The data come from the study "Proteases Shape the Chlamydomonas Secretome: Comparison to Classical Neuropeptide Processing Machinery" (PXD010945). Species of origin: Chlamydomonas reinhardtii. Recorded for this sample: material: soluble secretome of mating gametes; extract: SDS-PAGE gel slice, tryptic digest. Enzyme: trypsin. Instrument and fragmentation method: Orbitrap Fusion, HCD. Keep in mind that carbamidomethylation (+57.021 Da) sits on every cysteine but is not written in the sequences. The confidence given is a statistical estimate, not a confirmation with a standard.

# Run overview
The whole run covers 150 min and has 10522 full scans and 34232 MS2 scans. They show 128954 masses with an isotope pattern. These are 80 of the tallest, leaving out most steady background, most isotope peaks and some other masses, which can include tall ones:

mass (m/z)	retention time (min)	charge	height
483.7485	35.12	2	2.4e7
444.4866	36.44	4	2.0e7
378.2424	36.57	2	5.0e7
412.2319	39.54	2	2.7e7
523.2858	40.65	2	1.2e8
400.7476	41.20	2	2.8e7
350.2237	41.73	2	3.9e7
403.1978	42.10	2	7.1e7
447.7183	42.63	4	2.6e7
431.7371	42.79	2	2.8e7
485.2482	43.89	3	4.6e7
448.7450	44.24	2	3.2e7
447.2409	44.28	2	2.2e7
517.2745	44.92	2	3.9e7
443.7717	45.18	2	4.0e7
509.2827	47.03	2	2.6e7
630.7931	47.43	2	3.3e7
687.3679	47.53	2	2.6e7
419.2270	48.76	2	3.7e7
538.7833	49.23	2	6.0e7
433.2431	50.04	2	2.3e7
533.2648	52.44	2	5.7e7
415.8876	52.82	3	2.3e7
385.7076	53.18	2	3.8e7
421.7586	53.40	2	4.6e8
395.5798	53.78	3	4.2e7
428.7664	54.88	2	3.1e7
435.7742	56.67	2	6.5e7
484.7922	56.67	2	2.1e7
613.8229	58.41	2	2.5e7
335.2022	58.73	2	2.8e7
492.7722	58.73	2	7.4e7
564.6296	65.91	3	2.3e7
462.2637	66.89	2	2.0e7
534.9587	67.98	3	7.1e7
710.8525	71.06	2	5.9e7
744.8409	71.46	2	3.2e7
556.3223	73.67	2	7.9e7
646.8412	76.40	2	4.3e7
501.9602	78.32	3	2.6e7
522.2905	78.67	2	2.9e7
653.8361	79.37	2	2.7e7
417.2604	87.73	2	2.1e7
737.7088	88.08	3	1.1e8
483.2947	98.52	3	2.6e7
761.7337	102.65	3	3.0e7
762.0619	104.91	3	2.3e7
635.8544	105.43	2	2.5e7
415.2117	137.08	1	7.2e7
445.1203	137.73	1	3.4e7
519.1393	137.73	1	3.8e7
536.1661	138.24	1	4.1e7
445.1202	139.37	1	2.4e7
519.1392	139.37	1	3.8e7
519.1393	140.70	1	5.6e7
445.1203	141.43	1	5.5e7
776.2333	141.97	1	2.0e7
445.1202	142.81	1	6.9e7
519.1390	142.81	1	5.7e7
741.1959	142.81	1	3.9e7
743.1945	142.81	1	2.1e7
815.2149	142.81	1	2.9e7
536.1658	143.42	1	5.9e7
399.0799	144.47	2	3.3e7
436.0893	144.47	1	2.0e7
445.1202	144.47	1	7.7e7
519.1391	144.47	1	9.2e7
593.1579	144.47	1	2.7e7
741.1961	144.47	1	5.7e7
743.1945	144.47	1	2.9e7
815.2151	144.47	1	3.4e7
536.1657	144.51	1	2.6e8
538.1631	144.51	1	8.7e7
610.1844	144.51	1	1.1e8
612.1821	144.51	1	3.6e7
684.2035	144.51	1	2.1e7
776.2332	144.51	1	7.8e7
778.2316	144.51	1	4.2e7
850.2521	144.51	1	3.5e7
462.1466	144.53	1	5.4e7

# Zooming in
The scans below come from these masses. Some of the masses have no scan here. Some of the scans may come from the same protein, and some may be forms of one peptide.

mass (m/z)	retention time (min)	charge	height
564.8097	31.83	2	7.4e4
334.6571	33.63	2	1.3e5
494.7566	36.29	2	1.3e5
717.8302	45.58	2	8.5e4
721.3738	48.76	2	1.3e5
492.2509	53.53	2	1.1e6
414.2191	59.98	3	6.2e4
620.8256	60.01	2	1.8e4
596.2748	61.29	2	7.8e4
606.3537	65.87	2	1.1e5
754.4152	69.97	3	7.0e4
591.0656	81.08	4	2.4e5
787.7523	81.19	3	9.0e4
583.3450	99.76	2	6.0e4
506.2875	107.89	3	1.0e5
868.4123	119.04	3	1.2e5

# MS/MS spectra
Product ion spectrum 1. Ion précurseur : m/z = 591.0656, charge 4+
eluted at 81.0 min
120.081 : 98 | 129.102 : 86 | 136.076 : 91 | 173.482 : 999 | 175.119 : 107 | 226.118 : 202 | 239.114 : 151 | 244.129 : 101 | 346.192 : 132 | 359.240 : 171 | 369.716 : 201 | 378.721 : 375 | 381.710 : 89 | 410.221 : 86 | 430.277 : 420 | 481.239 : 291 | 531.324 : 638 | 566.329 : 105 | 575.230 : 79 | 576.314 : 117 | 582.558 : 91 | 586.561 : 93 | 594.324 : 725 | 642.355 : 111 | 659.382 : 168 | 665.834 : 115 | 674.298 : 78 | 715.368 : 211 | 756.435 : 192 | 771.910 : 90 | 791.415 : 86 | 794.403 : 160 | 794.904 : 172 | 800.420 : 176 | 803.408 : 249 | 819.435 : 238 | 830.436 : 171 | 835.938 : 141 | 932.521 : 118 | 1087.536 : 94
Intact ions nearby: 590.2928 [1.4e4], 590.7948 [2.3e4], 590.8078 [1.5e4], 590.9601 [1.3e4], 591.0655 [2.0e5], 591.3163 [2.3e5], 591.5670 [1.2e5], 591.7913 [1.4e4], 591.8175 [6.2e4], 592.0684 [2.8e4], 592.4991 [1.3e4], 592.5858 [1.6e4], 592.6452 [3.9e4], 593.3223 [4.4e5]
Ion assignments:
ion	m/z
y1	175.119
y3	359.240
y4	430.277
y5	531.324
y6	659.382
y7	756.435
y7²⁺	378.721
y10	1087.536
y12²⁺	665.834
y13²⁺	715.368
y14²⁺	771.910
y15²⁺	800.420
y16²⁺	835.938
b2	239.114
b4	481.239
b5	594.324
b6²⁺	346.192
b7²⁺	381.710
b8	819.435
b8²⁺	410.221
b9	932.521
b15²⁺	803.408
y6-NH3	642.355
y7-H2O²⁺	369.716
y15-H2O²⁺	791.415
b5-H2O	576.314
b15-H2O²⁺	794.403
a5	566.329
p-H2O⁴⁺	586.561
internal-PQ	226.118
internal-DK	244.129
b15-H2O²⁺ 13C	794.904
Top candidate: HTIELPAGLVDKDESPQTAALR
Confidence: 99%
Protein: Nudix hydrolase domain-containing protein (CHLRE_16g658075v5, A0A2K3CTD0)

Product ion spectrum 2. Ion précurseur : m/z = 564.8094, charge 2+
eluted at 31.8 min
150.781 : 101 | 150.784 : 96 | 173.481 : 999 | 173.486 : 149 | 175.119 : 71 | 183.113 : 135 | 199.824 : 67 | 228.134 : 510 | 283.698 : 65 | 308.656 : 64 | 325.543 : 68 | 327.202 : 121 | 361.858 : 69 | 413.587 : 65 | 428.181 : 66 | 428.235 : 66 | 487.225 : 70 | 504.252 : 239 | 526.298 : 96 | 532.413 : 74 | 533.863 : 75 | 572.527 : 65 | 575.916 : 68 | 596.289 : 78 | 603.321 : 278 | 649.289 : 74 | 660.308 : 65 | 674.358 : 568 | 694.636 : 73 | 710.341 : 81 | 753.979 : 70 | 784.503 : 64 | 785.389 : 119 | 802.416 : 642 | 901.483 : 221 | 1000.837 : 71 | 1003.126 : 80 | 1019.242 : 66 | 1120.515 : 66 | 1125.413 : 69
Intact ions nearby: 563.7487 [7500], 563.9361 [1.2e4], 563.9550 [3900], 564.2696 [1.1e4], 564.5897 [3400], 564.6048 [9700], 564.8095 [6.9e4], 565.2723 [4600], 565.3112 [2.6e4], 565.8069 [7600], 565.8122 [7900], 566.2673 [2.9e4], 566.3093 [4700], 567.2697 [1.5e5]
Ion assignments:
ion	m/z
y1	175.119
y4	504.252
y5	603.321
y6	674.358
y7	802.416
y8	901.483
b3	228.134
b4	327.202
b6	526.298
y4-NH3	487.225
y7-NH3	785.389
Top candidate: GAVVQAVNQSR
Confidence: 99%
Protein: NADP-dependent oxidoreductase domain-containing protein (CHLRE_16g684750v5, A0A2K3CUT8)

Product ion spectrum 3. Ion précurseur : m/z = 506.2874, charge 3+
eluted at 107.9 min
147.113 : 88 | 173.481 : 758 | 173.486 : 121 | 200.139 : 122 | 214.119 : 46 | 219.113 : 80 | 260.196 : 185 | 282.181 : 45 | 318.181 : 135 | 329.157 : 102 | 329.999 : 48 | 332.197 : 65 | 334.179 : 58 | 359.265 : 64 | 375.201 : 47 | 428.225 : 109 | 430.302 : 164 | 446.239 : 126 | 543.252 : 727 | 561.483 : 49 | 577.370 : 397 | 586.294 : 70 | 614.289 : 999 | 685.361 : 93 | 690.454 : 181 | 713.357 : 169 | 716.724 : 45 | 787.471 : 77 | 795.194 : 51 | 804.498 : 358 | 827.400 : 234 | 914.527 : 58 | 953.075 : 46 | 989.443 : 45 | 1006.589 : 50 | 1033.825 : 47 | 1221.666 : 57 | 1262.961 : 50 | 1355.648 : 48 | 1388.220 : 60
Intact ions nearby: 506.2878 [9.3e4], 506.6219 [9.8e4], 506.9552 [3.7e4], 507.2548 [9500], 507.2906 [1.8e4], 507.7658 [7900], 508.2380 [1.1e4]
Ion assignments:
ion	m/z
y1	147.113
y2	260.196
y3	359.265
y4	430.302
y5	577.370
y6	690.454
y7	804.498
b3	329.157
b4	428.225
b5	543.252
b6	614.289
b7	713.357
b8	827.400
y7-NH3	787.471
a6	586.294
a7	685.361
internal-VN	214.119
internal-FA	219.113
internal-FAV	318.181
internal-IFA	332.197
internal-NIF	375.201
internal-NIFA	446.239
Top candidate: RGDVDAVNIFAVLK
Confidence: 99%
Protein: Nudix hydrolase domain-containing protein (CHLRE_16g658075v5, A0A2K3CTD0)

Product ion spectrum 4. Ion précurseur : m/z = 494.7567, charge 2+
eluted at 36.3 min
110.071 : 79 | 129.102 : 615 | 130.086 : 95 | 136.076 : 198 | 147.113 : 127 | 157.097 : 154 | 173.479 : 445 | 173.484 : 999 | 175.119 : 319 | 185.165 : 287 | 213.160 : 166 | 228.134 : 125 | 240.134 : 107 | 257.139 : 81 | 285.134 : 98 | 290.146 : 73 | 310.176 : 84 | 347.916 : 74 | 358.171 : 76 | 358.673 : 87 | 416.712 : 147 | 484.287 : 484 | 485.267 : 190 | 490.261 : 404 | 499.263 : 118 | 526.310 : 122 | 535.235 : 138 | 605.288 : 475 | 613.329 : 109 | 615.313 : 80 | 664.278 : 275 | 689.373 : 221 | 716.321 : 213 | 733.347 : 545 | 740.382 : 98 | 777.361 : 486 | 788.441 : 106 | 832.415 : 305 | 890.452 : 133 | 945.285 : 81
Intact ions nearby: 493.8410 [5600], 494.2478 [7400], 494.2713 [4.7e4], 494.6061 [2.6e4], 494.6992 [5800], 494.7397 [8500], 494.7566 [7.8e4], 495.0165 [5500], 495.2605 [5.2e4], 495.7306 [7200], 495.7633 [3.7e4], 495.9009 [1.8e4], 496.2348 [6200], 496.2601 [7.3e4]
Ion assignments:
ion	m/z
y1	175.119
y2	290.146
y4	490.261
y5	605.288
y6	733.347
y7	832.415
y7²⁺	416.712
b2	157.097
y6-NH3	716.321
y6-H2O²⁺	358.171
a2	129.102
Top candidate: GVVQDTVDR
Confidence: 99%
Protein: Uncharacterized protein (CHLRE_16g684350v5, A0A2K3CUU1)

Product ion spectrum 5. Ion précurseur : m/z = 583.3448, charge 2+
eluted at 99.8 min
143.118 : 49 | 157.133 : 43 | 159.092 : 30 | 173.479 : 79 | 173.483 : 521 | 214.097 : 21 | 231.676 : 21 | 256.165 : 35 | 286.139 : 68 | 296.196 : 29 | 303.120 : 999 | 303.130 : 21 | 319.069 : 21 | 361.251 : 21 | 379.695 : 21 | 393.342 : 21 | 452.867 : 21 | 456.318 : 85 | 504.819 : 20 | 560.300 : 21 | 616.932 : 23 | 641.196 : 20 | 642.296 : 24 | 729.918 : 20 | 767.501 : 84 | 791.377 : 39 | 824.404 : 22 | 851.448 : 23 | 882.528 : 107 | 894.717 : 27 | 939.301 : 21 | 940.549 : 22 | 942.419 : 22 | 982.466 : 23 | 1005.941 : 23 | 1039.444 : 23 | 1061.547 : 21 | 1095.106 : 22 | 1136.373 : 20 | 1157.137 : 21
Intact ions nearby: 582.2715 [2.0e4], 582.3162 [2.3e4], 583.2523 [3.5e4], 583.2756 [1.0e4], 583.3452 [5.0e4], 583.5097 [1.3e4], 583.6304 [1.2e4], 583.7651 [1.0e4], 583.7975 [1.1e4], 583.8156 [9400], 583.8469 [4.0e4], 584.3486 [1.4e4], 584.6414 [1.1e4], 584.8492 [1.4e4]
Ion assignments:
ion	m/z
y4	456.318
y7	767.501
y8	882.528
a3	256.165
Top candidate: (ac)-AGIDPTLPIVK
Confidence: 90%
Protein: Coatomer subunit zeta (CHLRE_08g371450v5, A8JET7)

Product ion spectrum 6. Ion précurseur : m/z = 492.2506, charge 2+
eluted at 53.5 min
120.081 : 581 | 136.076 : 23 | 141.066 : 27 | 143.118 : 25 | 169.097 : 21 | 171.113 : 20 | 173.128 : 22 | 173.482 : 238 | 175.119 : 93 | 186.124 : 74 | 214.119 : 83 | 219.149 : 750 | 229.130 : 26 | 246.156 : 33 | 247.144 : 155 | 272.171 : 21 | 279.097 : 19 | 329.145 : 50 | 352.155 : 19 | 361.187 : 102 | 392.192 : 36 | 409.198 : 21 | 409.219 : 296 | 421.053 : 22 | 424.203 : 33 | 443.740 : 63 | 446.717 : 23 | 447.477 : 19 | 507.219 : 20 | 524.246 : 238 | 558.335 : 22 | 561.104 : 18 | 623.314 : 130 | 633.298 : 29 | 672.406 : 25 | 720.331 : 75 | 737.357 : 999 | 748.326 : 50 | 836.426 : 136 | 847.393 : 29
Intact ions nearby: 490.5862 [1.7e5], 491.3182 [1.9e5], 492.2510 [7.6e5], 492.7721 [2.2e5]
Ion assignments:
ion	m/z
y1	175.119
y2	246.156
y3	409.219
y4	524.246
y5	623.314
y6	737.357
y7	836.426
b2	247.144
b3	361.187
y3-NH3	392.192
y4-NH3	507.219
b6-H2O	720.331
a2	219.149
internal-VN-CO	186.124
internal-VN	214.119
internal-DY	279.097
internal-NVD	329.145
imm. F	120.081
imm. Y	136.076
Top candidate: FVNVDYAR
Confidence: 99%
Protein: Nudix hydrolase domain-containing protein (CHLRE_16g658075v5, A0A2K3CTD0)

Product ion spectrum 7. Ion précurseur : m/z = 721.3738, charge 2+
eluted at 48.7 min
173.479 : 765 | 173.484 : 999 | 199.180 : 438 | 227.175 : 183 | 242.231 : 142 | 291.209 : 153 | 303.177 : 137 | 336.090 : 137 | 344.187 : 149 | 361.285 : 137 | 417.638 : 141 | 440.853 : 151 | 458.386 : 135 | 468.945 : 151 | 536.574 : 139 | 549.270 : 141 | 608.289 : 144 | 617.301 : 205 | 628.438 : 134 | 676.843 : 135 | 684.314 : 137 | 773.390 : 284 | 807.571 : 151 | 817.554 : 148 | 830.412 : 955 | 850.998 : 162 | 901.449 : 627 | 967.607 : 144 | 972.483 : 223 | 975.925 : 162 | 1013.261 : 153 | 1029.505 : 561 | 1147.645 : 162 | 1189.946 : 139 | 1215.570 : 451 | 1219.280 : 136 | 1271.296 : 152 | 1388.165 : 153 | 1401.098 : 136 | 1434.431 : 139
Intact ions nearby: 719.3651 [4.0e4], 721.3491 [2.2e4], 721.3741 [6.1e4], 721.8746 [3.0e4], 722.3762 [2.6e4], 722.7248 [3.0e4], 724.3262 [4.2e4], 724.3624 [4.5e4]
Ion assignments:
ion	m/z
y2	303.177
y5	617.301
y7	773.390
y8	830.412
y9	901.449
y10	972.483
y11	1029.505
y13	1215.570
y13²⁺	608.289
b2	227.175
a2	199.180
Top candidate: LLGEGAAGGVNAEQR
Confidence: 99%
Protein: Carbohydrate kinase PfkB domain-containing protein (CHLRE_09g387050v5, A0A2K3DDR4)

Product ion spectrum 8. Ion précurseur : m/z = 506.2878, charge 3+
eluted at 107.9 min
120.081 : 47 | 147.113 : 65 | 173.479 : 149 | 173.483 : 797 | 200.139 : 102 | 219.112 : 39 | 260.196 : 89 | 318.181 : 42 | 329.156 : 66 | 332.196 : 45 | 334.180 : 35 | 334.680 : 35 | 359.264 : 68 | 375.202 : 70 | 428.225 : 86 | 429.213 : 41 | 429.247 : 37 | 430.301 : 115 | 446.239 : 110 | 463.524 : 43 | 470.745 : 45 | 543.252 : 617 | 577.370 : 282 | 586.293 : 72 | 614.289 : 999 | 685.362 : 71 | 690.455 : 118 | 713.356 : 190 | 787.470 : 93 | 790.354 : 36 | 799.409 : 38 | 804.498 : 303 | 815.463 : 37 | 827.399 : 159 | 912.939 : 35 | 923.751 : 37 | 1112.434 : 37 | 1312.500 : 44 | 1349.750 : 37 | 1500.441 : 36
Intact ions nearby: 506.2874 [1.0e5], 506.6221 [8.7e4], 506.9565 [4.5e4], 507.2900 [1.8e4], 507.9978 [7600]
The same precursor as scan 3 and at about the same time. Shared peaks include scan 3's b8, y1, y2, y3, y4, y5, y6 and y7.
Ion assignments:
ion	m/z
y1	147.113
y2	260.196
y3	359.264
y4	430.301
y5	577.370
y6	690.455
y7	804.498
b3	329.156
b4	428.225
b5	543.252
b6	614.289
b7	713.356
b8	827.399
b9²⁺	470.745
y7-NH3	787.470
a6	586.293
a7	685.362
a8	799.409
internal-FA	219.112
internal-FAV	318.181
internal-IFA	332.196
internal-NIF	375.202
internal-NIFA	446.239
imm. F	120.081
Top candidate: RGDVDAVNIFAVLK
Confidence: 99%
Protein: Nudix hydrolase domain-containing protein (CHLRE_16g658075v5, A0A2K3CTD0)

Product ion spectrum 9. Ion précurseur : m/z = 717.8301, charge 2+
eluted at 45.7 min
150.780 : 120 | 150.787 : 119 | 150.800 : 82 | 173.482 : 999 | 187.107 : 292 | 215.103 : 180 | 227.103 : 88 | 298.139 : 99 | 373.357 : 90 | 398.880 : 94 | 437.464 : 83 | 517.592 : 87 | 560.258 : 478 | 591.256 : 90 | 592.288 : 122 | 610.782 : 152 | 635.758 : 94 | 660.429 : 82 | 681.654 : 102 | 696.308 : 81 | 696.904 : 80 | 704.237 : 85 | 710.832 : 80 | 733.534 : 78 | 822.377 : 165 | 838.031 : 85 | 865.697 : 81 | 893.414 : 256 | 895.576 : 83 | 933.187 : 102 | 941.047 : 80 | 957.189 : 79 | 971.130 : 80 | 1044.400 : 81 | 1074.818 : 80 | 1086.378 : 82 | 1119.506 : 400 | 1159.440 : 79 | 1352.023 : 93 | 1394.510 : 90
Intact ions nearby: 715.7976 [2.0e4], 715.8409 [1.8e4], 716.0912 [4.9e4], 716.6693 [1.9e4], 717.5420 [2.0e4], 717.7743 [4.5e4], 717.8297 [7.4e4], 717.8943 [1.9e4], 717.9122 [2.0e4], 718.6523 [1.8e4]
Ion assignments:
ion	m/z
y5	592.288
y7	822.377
y8	893.414
y10	1119.506
y10²⁺	560.258
y11²⁺	610.782
b2	215.103
b3-H2O	298.139
a2	187.107
Top candidate: DVTPEATEAVCSR
Confidence: 90%
Protein: molybdopterin molybdotransferase (CHLRE_06g282150v5, A8J236)

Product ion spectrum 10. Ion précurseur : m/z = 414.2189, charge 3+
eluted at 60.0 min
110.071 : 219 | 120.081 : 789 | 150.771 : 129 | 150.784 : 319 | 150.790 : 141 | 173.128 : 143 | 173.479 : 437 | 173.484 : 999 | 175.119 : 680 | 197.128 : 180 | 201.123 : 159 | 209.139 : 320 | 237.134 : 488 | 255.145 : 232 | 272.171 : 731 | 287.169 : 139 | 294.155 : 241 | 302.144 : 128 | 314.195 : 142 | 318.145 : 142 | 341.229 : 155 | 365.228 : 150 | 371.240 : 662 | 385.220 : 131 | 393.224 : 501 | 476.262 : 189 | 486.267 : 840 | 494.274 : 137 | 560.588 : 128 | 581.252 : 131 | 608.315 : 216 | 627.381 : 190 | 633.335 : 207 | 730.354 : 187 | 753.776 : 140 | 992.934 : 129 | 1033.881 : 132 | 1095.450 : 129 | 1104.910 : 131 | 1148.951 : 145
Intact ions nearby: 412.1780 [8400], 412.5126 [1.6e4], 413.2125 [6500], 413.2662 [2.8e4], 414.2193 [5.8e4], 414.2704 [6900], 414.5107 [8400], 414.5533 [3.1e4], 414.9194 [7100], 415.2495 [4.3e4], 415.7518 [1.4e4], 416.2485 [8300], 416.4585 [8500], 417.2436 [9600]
Ion assignments:
ion	m/z
y1	175.119
y2	272.171
y3	371.240
y4	486.267
y5	633.335
b2	237.134
b3	294.155
b4	393.224
b5	494.274
b6	608.315
y2-NH3	255.145
y6-NH3	730.354
b5-H2O	476.262
a2	209.139
a4	365.228
internal-VT-CO	173.128
internal-VP	197.128
internal-VT	201.123
imm. H	110.071
imm. F	120.081
Top candidate: HVGVTNFDVPR
Confidence: 99%
Protein: NADP-dependent oxidoreductase domain-containing protein (CHLRE_16g684750v5, A0A2K3CUT8)

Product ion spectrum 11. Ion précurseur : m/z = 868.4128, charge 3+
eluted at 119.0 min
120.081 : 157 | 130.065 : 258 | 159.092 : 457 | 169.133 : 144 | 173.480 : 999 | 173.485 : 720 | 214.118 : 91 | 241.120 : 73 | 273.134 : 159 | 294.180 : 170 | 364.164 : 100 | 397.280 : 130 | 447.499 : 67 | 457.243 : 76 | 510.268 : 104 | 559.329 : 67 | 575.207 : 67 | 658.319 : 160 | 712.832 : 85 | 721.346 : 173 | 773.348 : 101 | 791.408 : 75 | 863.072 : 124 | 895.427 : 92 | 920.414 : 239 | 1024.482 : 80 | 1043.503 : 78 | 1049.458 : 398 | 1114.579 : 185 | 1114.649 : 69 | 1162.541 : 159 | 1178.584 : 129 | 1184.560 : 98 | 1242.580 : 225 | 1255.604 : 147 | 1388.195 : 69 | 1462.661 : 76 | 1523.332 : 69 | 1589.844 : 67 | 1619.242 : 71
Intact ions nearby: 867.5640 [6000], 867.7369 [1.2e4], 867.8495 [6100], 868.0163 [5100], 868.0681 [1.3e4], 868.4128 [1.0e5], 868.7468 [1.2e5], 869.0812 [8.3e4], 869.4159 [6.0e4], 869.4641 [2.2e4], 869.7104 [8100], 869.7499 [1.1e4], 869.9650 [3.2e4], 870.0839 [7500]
Ion assignments: none
Top candidate: none found

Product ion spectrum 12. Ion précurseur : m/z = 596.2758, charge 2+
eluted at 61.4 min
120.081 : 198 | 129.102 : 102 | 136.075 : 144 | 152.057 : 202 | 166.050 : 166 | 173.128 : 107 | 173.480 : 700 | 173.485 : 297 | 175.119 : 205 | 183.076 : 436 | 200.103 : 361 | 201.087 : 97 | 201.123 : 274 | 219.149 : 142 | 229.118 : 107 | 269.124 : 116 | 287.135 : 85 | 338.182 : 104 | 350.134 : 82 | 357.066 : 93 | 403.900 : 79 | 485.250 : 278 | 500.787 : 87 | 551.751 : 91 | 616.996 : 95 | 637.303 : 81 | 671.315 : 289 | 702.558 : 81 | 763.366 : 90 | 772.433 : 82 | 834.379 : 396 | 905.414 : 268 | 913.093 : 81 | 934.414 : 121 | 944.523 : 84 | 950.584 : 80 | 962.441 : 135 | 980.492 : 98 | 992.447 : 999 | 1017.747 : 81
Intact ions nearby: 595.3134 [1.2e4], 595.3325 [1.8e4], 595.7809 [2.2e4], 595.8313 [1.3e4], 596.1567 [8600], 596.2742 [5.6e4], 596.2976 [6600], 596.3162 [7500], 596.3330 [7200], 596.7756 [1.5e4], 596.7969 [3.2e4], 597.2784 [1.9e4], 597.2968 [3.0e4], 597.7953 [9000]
Ion assignments:
ion	m/z
y1	175.119
y2	338.182
y3	485.250
y5	671.315
y6	834.379
y7	905.414
y8	992.447
b2	200.103
b3	287.135
y9-H2O²⁺	551.751
b2-NH3	183.076
b3-H2O	269.124
internal-YAD	350.134
imm. F	120.081
imm. Y	136.075
Top candidate: AQSAYADFYR
Confidence: 99%
Protein: Uncharacterized protein (CHLRE_17g734516v5, A8IW48)

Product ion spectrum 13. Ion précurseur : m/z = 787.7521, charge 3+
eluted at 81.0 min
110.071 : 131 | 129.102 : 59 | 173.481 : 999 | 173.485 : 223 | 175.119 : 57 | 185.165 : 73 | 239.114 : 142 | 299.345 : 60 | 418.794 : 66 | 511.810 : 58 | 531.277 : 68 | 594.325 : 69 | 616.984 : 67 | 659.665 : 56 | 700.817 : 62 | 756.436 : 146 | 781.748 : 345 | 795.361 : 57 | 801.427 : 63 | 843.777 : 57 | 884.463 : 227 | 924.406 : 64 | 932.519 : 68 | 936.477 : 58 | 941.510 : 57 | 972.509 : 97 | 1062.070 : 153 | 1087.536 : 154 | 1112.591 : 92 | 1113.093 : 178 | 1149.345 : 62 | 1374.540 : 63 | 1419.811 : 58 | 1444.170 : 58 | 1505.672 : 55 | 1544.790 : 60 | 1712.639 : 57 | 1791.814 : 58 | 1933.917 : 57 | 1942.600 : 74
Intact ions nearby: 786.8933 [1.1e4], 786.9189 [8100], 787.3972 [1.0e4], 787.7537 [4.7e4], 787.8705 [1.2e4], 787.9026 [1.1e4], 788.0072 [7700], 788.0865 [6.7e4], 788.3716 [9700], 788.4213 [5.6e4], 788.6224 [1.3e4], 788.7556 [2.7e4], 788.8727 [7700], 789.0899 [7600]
Same neutral mass as scan 1, in a different charge state and at about the same time. The peaks in common include that scan's b2, b5, b9, y1, y7 and y10.
Ion assignments:
ion	m/z
y1	175.119
y7	756.436
y9	972.509
y10	1087.536
y17²⁺	884.463
y20²⁺	1062.070
y21²⁺	1112.591
b2	239.114
b5	594.325
b9	932.519
b8-H2O	801.427
p-H2O³⁺	781.748
imm. H	110.071
y21²⁺ 13C	1113.093
Top candidate: HTIELPAGLVDKDESPQTAALR
Confidence: 90%
Protein: Nudix hydrolase domain-containing protein (CHLRE_16g658075v5, A0A2K3CTD0)

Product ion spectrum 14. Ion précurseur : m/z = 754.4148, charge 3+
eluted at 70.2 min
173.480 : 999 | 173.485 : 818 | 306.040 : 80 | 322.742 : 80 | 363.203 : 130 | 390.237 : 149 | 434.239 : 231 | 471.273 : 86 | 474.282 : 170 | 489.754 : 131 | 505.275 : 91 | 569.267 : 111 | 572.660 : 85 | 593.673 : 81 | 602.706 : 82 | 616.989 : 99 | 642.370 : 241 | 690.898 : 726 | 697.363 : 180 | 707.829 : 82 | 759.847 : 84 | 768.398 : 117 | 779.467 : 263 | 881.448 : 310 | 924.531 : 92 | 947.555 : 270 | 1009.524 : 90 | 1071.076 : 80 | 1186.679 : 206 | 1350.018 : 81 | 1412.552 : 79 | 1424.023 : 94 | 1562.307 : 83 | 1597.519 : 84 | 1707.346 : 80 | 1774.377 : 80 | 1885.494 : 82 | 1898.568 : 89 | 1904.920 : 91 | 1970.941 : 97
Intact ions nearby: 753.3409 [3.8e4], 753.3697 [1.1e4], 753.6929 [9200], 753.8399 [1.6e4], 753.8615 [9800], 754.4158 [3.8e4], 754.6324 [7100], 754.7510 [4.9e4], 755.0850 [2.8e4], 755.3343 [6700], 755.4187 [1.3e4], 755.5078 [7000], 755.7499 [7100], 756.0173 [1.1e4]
Ion assignments:
ion	m/z
y7	779.467
y7²⁺	390.237
y9	947.555
y9²⁺	474.282
y12	1186.679
y13²⁺	642.370
y14²⁺	690.898
b11	881.448
b12²⁺	489.754
b17-H2O²⁺	697.363
internal-APPP	363.203
internal-PPPAA	434.239
internal-PPAAPA	505.275
Top candidate: (ac)-AAKPGSAGGAAPPPAAPAPPPVLEK
Confidence: 55%
Protein: Nudix hydrolase domain-containing protein (CHLRE_16g658075v5, A0A2K3CTD0), if the peptide is right

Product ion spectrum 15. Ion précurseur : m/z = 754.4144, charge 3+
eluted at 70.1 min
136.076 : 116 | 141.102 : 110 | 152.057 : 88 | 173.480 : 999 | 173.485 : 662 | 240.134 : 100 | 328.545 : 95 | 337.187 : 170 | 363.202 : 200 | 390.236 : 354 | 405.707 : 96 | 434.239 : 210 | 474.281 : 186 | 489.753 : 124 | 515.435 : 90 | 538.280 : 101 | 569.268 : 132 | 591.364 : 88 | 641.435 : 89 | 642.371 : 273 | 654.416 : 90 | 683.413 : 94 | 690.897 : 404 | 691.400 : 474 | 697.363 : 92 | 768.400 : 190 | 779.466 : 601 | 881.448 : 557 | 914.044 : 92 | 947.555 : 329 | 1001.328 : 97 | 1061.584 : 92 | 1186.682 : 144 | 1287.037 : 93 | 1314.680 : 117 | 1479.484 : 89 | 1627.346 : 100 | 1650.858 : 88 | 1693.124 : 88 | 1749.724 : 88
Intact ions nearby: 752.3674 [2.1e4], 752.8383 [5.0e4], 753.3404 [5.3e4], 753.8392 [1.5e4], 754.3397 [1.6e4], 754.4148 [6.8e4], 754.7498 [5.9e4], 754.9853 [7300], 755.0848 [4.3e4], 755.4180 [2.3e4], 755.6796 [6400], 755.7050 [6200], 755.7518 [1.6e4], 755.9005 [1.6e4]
Ion assignments:
ion	m/z
y7	779.466
y7²⁺	390.236
y9	947.555
y9²⁺	474.281
y12	1186.682
y13²⁺	642.371
y14²⁺	690.897
b10²⁺	405.707
b11	881.448
b12²⁺	489.753
b13²⁺	538.280
b16	1314.680
b17-H2O²⁺	697.363
internal-AAP	240.134
internal-AAPP	337.187
internal-APPP	363.202
internal-PPPAA	434.239
y14²⁺ 13C	691.400
Top candidate: (ac)-AAKPGSAGGAAPPPAAPAPPPVLEK
Confidence: 90%
Protein: Nudix hydrolase domain-containing protein (CHLRE_16g658075v5, A0A2K3CTD0)

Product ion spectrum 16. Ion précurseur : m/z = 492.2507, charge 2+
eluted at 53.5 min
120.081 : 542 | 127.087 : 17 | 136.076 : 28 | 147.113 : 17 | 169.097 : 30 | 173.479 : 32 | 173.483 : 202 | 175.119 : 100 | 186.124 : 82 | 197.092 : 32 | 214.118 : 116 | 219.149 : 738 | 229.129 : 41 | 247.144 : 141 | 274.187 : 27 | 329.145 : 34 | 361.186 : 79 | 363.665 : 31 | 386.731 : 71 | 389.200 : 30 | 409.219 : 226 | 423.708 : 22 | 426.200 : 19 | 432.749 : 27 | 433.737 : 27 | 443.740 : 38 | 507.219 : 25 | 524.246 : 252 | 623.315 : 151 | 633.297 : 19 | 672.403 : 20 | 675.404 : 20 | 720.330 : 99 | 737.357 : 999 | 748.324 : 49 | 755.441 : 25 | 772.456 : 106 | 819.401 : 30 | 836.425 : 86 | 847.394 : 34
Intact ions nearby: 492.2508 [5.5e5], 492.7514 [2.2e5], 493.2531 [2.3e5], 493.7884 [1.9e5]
The same precursor as scan 6 and at about the same time. Shared peaks include that scan's b2, b3, y1, y3, y4, y5, y6 and y7.
Ion assignments:
ion	m/z
y1	175.119
y3	409.219
y4	524.246
y5	623.315
y6	737.357
y7	836.425
b2	247.144
b3	361.186
y4-NH3	507.219
y7-NH3	819.401
b6-H2O	720.330
a2	219.149
internal-VN-CO	186.124
internal-VN	214.118
internal-NVD	329.145
imm. F	120.081
imm. Y	136.076
Top candidate: FVNVDYAR
Confidence: 99%
Protein: Nudix hydrolase domain-containing protein (CHLRE_16g658075v5, A0A2K3CTD0)

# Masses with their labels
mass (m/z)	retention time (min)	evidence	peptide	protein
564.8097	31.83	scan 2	GAVVQAVNQSR	NADP-dependent oxidoreductase domain-containing protein (A0A2K3CUT8)
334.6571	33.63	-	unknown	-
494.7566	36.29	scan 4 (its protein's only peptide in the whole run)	GVVQDTVDR	Uncharacterized protein (A0A2K3CUU1) (rests on one peptide)
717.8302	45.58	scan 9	DVTPEATEAVCSR	molybdopterin molybdotransferase (A8J236)
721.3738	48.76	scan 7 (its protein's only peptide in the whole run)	LLGEGAAGGVNAEQR	Carbohydrate kinase PfkB domain-containing protein (A0A2K3DDR4) (rests on one peptide)
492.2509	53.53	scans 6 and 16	FVNVDYAR	Nudix hydrolase domain-containing protein (A0A2K3CTD0)
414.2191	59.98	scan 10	HVGVTNFDVPR	NADP-dependent oxidoreductase domain-containing protein (A0A2K3CUT8)
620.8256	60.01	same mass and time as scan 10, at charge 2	HVGVTNFDVPR	NADP-dependent oxidoreductase domain-containing protein (A0A2K3CUT8)
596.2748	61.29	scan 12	AQSAYADFYR	Uncharacterized protein (A8IW48)
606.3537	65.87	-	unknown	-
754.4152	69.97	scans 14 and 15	(ac)-AAKPGSAGGAAPPPAAPAPPPVLEK	Nudix hydrolase domain-containing protein (A0A2K3CTD0)
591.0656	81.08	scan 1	HTIELPAGLVDKDESPQTAALR	Nudix hydrolase domain-containing protein (A0A2K3CTD0)
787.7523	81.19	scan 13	HTIELPAGLVDKDESPQTAALR	Nudix hydrolase domain-containing protein (A0A2K3CTD0)
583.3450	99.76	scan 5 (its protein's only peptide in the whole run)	(ac)-AGIDPTLPIVK	Coatomer subunit zeta (A8JET7) (rests on one peptide)
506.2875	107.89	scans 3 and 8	RGDVDAVNIFAVLK	Nudix hydrolase domain-containing protein (A0A2K3CTD0)
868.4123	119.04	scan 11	unknown	-

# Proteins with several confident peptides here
- Scans 1, 3, 6, 8, 13, 15 and 16: 4 peptides of Nudix hydrolase domain-containing protein (CHLRE_16g658075v5, A0A2K3CTD0). These scans cover residues 2-26, 37-44, 62-75 and 96-117 of its 228 residues. Scan 14 may belong here too.
- Scans 2 and 10: 2 peptides of NADP-dependent oxidoreductase domain-containing protein (CHLRE_16g684750v5, A0A2K3CUT8). These scans cover residues 127-137 and 178-188 of its 361 residues.